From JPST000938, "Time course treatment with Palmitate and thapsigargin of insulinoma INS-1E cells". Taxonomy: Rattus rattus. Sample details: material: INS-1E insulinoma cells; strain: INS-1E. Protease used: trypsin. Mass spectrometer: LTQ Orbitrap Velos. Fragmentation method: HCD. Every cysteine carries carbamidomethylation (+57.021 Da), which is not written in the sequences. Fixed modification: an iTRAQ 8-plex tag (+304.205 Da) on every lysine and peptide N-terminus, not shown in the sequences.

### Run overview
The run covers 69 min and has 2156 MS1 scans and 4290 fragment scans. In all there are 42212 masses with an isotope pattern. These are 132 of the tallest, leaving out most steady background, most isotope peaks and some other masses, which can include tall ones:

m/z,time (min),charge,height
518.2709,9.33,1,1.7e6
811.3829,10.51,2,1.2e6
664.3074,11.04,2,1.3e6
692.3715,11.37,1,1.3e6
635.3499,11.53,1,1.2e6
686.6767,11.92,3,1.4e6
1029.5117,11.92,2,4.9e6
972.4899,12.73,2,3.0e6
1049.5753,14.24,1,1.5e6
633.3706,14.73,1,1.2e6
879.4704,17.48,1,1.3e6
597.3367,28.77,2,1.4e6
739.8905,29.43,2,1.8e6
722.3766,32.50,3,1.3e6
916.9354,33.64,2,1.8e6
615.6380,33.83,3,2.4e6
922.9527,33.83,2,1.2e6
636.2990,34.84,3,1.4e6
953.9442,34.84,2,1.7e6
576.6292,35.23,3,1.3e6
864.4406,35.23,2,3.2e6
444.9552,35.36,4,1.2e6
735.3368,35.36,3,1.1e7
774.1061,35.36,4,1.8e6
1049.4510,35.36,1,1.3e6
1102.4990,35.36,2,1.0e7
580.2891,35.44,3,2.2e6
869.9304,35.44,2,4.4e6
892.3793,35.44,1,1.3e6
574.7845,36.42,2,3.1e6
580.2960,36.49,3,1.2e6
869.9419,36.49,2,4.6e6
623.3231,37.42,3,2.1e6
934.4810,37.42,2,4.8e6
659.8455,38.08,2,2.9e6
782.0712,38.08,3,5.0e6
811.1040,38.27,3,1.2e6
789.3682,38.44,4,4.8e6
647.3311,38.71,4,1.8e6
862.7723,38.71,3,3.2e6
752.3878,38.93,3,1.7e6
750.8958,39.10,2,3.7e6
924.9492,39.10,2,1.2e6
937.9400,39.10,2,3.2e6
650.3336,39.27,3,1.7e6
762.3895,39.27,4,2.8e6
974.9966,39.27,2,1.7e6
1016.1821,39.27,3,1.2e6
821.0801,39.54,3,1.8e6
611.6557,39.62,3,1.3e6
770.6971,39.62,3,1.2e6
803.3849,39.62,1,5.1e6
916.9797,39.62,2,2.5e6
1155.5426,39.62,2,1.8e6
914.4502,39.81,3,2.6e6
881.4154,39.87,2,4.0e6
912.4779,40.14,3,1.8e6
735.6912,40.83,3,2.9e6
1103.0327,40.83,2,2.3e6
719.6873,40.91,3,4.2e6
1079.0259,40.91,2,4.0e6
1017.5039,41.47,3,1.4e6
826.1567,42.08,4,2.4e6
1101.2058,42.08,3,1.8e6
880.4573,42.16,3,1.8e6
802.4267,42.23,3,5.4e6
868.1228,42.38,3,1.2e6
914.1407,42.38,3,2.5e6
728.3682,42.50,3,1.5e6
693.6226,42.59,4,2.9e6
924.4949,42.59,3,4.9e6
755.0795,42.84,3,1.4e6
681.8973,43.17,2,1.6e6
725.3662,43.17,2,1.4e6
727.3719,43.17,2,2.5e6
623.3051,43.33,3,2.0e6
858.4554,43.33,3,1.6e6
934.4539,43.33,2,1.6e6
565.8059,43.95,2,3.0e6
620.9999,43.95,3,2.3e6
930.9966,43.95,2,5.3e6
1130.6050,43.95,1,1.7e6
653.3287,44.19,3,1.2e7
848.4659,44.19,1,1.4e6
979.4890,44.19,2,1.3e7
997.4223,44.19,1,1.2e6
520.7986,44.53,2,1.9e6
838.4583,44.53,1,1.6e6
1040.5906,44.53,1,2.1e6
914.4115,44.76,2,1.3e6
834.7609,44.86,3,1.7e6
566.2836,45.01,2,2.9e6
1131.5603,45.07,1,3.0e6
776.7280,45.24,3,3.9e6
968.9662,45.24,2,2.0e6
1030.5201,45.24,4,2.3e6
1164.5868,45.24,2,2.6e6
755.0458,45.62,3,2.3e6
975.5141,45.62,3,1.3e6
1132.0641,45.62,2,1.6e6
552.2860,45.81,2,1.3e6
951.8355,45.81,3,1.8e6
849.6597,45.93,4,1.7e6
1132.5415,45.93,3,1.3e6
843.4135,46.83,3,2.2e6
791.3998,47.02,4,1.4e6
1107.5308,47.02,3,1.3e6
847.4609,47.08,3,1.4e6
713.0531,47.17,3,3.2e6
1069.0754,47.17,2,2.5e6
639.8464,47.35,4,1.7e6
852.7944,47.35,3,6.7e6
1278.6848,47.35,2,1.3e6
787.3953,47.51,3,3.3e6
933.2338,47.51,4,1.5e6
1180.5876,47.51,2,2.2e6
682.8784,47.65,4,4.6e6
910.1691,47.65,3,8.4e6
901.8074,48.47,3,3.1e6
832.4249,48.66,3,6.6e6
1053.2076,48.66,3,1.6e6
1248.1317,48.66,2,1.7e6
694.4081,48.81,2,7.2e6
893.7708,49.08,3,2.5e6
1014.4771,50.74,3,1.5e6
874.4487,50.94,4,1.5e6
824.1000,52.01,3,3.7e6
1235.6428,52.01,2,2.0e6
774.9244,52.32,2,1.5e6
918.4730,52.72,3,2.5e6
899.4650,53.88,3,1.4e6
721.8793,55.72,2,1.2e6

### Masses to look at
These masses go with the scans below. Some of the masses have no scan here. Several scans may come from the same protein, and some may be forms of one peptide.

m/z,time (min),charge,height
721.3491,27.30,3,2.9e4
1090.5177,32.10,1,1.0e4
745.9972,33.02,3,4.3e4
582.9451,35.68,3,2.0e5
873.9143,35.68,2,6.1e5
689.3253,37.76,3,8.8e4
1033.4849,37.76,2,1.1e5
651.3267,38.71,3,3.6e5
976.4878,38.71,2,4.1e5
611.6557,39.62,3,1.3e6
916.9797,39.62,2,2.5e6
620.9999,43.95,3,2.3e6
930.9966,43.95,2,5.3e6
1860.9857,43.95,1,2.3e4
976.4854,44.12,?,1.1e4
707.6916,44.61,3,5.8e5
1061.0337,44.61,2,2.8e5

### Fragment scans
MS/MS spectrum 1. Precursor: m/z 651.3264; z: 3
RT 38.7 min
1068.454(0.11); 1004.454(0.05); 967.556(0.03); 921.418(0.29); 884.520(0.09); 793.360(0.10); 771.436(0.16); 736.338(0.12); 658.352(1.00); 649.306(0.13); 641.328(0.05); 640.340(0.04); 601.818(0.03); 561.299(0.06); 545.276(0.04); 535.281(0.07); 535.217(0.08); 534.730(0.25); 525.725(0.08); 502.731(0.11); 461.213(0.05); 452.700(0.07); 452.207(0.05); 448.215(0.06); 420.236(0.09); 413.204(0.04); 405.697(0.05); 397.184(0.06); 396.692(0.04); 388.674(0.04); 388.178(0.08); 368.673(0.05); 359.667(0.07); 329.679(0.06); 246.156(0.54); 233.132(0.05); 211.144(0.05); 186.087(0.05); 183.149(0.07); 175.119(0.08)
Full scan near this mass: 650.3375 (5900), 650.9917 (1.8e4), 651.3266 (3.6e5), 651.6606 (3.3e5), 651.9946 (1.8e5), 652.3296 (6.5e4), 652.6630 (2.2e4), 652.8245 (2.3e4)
ID: DDNSGQM(ox)LLPLSDAR (99%)
Matched peaks: 175.119 is y1, 183.149 is int(LP-CO), 186.087 is int(GQ), 211.144 is int(LP), 246.156 is y2, 329.679 is y6^2+, 413.204 is int(PLSD), 420.236 is b1, 448.215 is y4, 561.299 is y5, 640.340 is y6-H2O, 641.328 is y6-NH3, 649.306 is b3, 658.352 is y6, 736.338 is b4, 771.436 is y7, 793.360 is b5, 884.520 is y8, 921.418 is b6, 967.556 is y9-CH4SO, 1004.454 is b7-CH4SO, 1068.454 is b7

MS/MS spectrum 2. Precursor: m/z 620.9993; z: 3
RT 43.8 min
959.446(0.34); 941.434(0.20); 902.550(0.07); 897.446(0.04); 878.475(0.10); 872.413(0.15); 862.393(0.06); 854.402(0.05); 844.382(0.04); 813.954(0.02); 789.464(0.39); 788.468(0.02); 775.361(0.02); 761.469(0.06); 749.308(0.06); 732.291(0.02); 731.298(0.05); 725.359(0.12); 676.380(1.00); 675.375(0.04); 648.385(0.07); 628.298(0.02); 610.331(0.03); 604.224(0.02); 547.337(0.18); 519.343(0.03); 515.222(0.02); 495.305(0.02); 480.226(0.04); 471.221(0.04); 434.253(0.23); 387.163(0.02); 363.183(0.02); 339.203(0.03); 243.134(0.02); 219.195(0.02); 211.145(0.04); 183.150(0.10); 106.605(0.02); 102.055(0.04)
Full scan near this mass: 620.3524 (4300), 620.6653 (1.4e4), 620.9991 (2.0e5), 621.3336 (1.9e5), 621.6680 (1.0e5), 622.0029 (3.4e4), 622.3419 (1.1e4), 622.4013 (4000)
ID: ELEIIPLQRDDES (99%)
Matched peaks: 102.055 is E immonium, 183.150 is int(IP-CO), 211.145 is int(IP), 243.134 is int(LE), 339.203 is int(PLQ), 387.163 is int(RDD), 434.253 is b1, 471.221 is y8-H2O^2+, 480.226 is y8^2+, 495.305 is int(PLQR), 515.222 is int(QRDD), 519.343 is a2, 547.337 is b2, 604.224 is y5-NH3, 610.331 is int(PLQRD), 648.385 is a3, 676.380 is b3, 725.359 is int(PLQRDD), 731.298 is y6-H2O, 732.291 is y6-NH3, 749.308 is y6, 761.469 is a4, 789.464 is b4, 813.954 is b11^2+, 844.382 is y7-H2O, 862.393 is y7, 878.475 is b12^2+, 902.550 is b5, 941.434 is y8-H2O, 959.446 is y8

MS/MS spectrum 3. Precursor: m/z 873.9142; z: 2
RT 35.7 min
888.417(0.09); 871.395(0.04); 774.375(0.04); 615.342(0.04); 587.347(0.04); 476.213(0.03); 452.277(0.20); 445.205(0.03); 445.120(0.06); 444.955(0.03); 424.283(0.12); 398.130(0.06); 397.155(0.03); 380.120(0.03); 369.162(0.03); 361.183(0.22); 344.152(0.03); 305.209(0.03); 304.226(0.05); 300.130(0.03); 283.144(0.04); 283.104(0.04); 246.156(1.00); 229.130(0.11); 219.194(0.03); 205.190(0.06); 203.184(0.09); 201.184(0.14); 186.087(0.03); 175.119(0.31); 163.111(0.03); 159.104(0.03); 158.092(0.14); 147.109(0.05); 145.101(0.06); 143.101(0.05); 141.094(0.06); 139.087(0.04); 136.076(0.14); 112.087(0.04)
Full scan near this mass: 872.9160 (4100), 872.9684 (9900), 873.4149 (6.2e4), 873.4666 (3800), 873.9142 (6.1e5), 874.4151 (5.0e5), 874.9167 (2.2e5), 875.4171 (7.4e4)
ID: FYEDNGQLDDAR (99%)
Matched peaks: 112.087 is R-NH3 immonium, 136.076 is Y immonium, 158.092 is y1-NH3, 175.119 is y1, 186.087 is int(GQ), 229.130 is y2-NH3, 246.156 is y2, 300.130 is int(NGQ), 305.209 is cleaved tag, 361.183 is y3, 424.283 is a1, 452.277 is b1, 476.213 is y4, 587.347 is a2, 615.342 is b2, 774.375 is y7, 871.395 is y8-NH3, 888.417 is y8

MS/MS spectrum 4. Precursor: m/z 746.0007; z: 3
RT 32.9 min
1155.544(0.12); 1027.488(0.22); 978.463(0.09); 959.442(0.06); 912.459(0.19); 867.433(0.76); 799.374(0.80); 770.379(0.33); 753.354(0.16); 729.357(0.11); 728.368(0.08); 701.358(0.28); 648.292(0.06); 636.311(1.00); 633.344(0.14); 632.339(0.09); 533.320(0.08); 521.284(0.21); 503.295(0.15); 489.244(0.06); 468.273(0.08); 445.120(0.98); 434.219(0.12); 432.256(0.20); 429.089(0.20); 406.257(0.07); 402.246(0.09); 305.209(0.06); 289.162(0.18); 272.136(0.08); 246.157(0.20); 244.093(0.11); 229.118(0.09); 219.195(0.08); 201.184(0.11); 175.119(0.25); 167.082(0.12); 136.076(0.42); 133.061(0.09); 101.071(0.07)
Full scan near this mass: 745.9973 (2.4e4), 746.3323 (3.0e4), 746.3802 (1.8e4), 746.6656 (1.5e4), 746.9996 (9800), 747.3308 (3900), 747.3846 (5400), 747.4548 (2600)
ID: none found

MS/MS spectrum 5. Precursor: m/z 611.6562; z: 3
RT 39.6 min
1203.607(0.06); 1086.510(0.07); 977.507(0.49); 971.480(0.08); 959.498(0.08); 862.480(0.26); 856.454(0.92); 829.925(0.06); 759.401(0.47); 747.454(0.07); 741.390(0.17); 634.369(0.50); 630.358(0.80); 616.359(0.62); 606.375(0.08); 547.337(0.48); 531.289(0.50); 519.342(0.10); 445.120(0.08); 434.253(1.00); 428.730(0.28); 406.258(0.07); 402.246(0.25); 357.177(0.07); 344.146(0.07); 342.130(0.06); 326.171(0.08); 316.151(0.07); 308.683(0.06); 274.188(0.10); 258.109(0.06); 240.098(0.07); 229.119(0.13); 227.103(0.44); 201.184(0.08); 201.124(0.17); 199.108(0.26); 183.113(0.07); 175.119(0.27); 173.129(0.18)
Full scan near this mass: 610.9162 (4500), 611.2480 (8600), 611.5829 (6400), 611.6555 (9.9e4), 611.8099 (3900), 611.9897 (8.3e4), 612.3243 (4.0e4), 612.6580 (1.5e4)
ID: ELSLDDPEVEQVR (99%)
Matched peaks: 173.129 is int(LS-CO), 175.119 is y1, 183.113 is int(LS-H2O), 199.108 is int(PE-CO), 201.124 is int(LS), 227.103 is int(PE), 229.119 is int(LD), 240.098 is int(EQ-H2O), 258.109 is int(EQ), 274.188 is y2, 316.151 is int(SLD), 326.171 is int(PEV), 342.130 is int(DPE), 344.146 is int(LDD), 357.177 is int(VEQ), 402.246 is y3, 406.258 is a1, 428.730 is y7^2+, 434.253 is b1, 519.342 is a2, 531.289 is y4, 547.337 is b2, 606.375 is a3, 616.359 is b3-H2O, 630.358 is y5, 634.369 is b3, 741.390 is y6-H2O, 747.454 is b4, 759.401 is y6, 856.454 is y7, 862.480 is b5, 959.498 is b6-H2O, 971.480 is y8, 977.507 is b6, 1086.510 is y9, 1203.607 is b8

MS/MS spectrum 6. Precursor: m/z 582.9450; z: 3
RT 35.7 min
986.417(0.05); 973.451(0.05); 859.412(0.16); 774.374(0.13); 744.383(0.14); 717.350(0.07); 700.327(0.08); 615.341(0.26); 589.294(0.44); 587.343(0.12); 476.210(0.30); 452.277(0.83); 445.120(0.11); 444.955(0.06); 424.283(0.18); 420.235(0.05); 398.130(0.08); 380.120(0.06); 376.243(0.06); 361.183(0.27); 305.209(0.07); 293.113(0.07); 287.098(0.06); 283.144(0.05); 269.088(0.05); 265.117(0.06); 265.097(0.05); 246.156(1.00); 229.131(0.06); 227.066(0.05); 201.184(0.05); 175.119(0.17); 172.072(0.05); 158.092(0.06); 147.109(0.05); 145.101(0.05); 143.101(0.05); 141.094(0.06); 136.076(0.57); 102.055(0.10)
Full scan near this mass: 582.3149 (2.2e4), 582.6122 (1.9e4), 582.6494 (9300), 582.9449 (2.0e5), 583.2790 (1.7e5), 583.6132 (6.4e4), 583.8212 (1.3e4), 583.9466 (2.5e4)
The same neutral mass as scan 3, at another charge and at about the same time. Shared peaks include that scan's b1, b2, y1, y2, y3, y4 and y7.
ID: FYEDNGQLDDAR (99%)
Matched peaks: 102.055 is E immonium, 136.076 is Y immonium, 158.092 is y1-NH3, 172.072 is int(NG), 175.119 is y1, 229.131 is y2-NH3, 246.156 is y2, 265.117 is int(YE-CO), 287.098 is int(DNG), 293.113 is int(YE), 305.209 is cleaved tag, 361.183 is y3, 424.283 is a1, 452.277 is b1, 476.210 is y4, 587.343 is a2, 589.294 is y5, 615.341 is b2, 700.327 is y6-NH3, 717.350 is y6, 744.383 is b3, 774.374 is y7, 859.412 is b4, 973.451 is b5, 986.417 is y9-NH3

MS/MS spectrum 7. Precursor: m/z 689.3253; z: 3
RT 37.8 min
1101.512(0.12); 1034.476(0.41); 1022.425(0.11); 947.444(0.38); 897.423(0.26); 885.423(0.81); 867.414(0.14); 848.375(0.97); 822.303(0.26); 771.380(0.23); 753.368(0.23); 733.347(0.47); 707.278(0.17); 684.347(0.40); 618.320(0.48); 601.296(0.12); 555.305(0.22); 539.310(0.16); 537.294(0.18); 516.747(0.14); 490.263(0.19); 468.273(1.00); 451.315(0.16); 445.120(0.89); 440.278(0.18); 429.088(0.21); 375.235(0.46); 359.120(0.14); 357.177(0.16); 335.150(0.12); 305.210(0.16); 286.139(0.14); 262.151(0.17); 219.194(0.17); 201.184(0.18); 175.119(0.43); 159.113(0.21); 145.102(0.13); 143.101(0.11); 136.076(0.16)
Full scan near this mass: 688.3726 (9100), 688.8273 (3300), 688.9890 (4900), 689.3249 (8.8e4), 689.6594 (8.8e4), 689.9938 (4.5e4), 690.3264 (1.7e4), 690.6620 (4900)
ID: YSESNFSVDDQDLSR (99%)
Matched peaks: 136.076 is Y immonium, 175.119 is y1, 262.151 is y2, 305.210 is cleaved tag, 357.177 is int(QDL), 359.120 is int(DDQ), 375.235 is y3, 440.278 is a1, 468.273 is b1, 490.263 is y4, 537.294 is b2-H2O, 555.305 is b2, 601.296 is y5-NH3, 618.320 is y5, 684.347 is b3, 733.347 is y6, 753.368 is b4-H2O, 771.380 is b4, 848.375 is y7, 867.414 is b5-H2O, 885.423 is b5, 947.444 is y8, 1034.476 is y9, 1101.512 is b7-H2O

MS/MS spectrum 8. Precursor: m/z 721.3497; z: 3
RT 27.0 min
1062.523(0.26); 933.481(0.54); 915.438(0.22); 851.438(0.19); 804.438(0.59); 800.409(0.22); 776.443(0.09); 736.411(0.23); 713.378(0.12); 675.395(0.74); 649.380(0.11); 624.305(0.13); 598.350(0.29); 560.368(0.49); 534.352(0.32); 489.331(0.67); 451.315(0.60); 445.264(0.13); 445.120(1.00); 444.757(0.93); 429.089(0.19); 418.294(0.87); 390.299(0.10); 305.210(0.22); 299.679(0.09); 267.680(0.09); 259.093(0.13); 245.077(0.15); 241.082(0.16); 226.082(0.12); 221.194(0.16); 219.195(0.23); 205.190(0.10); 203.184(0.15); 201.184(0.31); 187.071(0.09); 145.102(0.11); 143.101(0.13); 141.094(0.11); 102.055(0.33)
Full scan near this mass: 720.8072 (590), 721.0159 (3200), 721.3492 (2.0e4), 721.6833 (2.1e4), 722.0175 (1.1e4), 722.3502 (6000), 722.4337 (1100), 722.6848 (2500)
ID: LAADEEENADSN(deam)M(ox)K (99%)
Matched peaks: 102.055 is E immonium, 187.071 is int(AD), 241.082 is int(EE-H2O), 245.077 is int(DE), 259.093 is int(EE), 267.680 is y2-CH4SO^2+, 299.679 is y2^2+, 305.210 is cleaved tag, 390.299 is a1, 418.294 is b1, 451.315 is y1, 489.331 is b2, 534.352 is y2-CH4SO, 560.368 is b3, 598.350 is y2, 649.380 is y3-CH4SO, 675.395 is b4, 713.378 is y3, 736.411 is y4-CH4SO, 776.443 is a5, 800.409 is y4, 804.438 is b5, 851.438 is y5-CH4SO, 915.438 is y5, 933.481 is b6, 1062.523 is b7

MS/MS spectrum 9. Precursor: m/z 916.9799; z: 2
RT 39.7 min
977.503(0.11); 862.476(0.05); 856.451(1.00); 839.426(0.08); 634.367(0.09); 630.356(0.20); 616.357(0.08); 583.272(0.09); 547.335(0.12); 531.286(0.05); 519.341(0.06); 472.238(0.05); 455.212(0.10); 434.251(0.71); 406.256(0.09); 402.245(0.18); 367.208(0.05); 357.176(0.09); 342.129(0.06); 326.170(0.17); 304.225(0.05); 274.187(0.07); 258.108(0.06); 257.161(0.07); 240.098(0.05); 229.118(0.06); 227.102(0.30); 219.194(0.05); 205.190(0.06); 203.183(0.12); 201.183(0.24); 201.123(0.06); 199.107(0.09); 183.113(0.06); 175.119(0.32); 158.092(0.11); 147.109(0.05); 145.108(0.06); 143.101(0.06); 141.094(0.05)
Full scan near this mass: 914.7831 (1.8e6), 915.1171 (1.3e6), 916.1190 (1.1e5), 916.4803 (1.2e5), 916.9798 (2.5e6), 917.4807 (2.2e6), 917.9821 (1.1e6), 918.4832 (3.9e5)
The same neutral mass as scan 5, at another charge and at about the same time. The peaks in common include that scan's b5, b6, y1, y2, y3, y4, y5 and y7.
ID: ELSLDDPEVEQVR (99%)
Matched peaks: 158.092 is y1-NH3, 175.119 is y1, 183.113 is int(LS-H2O), 199.107 is int(PE-CO), 201.123 is int(LS), 227.102 is int(PE), 229.118 is int(LD), 240.098 is int(EQ-H2O), 257.161 is y2-NH3, 258.108 is int(EQ), 274.187 is y2, 326.170 is int(PEV), 342.129 is int(DPE), 357.176 is int(VEQ), 402.245 is y3, 406.256 is a1, 434.251 is b1, 455.212 is int(PEVE), 519.341 is a2, 531.286 is y4, 547.335 is b2, 583.272 is int(PEVEQ), 616.357 is b3-H2O, 630.356 is y5, 634.367 is b3, 839.426 is y7-NH3, 856.451 is y7, 862.476 is b5, 977.503 is b6

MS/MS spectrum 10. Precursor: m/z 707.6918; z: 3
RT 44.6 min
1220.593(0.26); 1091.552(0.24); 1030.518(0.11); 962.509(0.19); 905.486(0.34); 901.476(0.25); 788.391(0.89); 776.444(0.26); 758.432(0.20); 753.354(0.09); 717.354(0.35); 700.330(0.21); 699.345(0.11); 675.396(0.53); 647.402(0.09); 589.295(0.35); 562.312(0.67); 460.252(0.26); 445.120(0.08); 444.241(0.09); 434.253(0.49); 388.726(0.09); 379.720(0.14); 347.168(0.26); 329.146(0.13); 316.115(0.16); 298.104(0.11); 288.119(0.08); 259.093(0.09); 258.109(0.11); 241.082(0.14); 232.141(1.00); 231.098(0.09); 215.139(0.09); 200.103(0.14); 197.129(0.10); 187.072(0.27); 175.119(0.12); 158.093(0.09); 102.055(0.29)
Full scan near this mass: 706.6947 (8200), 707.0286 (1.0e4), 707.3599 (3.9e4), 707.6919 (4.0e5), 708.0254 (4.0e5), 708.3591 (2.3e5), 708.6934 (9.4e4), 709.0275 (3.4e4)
ID: EQLTEGEEIAQEIDGR (99%)
Matched peaks: 102.055 is E immonium, 158.093 is y1-NH3, 175.119 is y1, 187.072 is int(EG), 197.129 is int(LT-H2O), 200.103 is int(AQ), 215.139 is int(LT), 231.098 is int(TE), 232.141 is y2, 241.082 is int(EE-H2O), 258.109 is int(QE), 259.093 is int(EE), 288.119 is int(TEG), 298.104 is int(EGE-H2O), 316.115 is int(EGE), 329.146 is int(AQE), 347.168 is y3, 434.253 is b1, 460.252 is y4, 562.312 is b2, 589.295 is y5, 647.402 is a3, 675.396 is b3, 699.345 is y6-H2O, 700.330 is y6-NH3, 717.354 is y6, 758.432 is b4-H2O, 776.444 is b4, 788.391 is y7, 901.476 is y8, 905.486 is b5, 962.509 is b6, 1030.518 is y9, 1091.552 is b7, 1220.593 is b8

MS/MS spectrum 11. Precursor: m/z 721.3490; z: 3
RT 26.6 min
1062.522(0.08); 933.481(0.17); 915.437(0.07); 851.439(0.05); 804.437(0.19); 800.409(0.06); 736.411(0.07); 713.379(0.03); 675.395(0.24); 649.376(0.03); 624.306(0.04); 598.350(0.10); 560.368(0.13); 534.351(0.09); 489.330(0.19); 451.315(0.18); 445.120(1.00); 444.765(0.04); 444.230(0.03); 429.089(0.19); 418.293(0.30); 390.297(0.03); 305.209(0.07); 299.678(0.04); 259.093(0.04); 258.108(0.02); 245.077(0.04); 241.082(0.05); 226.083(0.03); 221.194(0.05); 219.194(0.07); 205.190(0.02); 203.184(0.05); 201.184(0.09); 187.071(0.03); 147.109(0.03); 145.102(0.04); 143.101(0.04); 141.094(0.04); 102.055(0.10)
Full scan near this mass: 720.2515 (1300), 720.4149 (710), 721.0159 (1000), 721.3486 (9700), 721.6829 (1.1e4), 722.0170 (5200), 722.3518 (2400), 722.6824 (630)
Same precursor as scan 8 and at about the same time. The peaks in common include scan 8's b6, b7, y1, y2, y2^2+, y3, y4 and y5.
ID: LAADEEENADSN(deam)M(ox)K (99%)
Matched peaks: 102.055 is E immonium, 187.071 is int(AD), 241.082 is int(EE-H2O), 245.077 is int(DE), 258.108 is int(AAD), 259.093 is int(EE), 299.678 is y2^2+, 305.209 is cleaved tag, 390.297 is a1, 418.293 is b1, 451.315 is y1, 489.330 is b2, 534.351 is y2-CH4SO, 560.368 is b3, 598.350 is y2, 649.376 is y3-CH4SO, 675.395 is b4, 713.379 is y3, 736.411 is y4-CH4SO, 800.409 is y4, 804.437 is b5, 851.439 is y5-CH4SO, 915.437 is y5, 933.481 is b6, 1062.522 is b7

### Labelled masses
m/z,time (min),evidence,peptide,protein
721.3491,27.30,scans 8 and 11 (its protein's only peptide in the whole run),LAADEEENADSN(deam)M(ox)K,Tfrc (rests on one peptide)
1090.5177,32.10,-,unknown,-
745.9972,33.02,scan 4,unknown,-
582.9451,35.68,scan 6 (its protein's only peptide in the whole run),FYEDNGQLDDAR,Xab2 (rests on one peptide)
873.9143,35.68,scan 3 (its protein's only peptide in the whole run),FYEDNGQLDDAR,Xab2 (rests on one peptide)
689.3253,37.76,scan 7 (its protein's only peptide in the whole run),YSESNFSVDDQDLSR,Arfgef3 (rests on one peptide)
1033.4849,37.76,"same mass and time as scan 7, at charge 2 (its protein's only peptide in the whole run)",YSESNFSVDDQDLSR,Arfgef3 (rests on one peptide)
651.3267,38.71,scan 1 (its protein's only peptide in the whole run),DDNSGQM(ox)LLPLSDAR,Plec (rests on one peptide)
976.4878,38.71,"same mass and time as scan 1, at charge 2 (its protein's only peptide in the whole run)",DDNSGQM(ox)LLPLSDAR,Plec (rests on one peptide)
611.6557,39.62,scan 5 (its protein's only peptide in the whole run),ELSLDDPEVEQVR,Aarsd1 (rests on one peptide)
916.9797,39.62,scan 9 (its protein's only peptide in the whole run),ELSLDDPEVEQVR,Aarsd1 (rests on one peptide)
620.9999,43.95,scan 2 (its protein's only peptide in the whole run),ELEIIPLQRDDES,Impa1 (rests on one peptide)
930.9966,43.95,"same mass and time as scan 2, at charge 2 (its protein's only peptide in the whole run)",ELEIIPLQRDDES,Impa1 (rests on one peptide)
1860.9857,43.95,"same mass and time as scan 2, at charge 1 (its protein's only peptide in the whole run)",ELEIIPLQRDDES,Impa1 (rests on one peptide)
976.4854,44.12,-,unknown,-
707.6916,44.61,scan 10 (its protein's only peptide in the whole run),EQLTEGEEIAQEIDGR,Arhgap35 (rests on one peptide)
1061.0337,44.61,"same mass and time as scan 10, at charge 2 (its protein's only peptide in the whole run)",EQLTEGEEIAQEIDGR,Arhgap35 (rests on one peptide)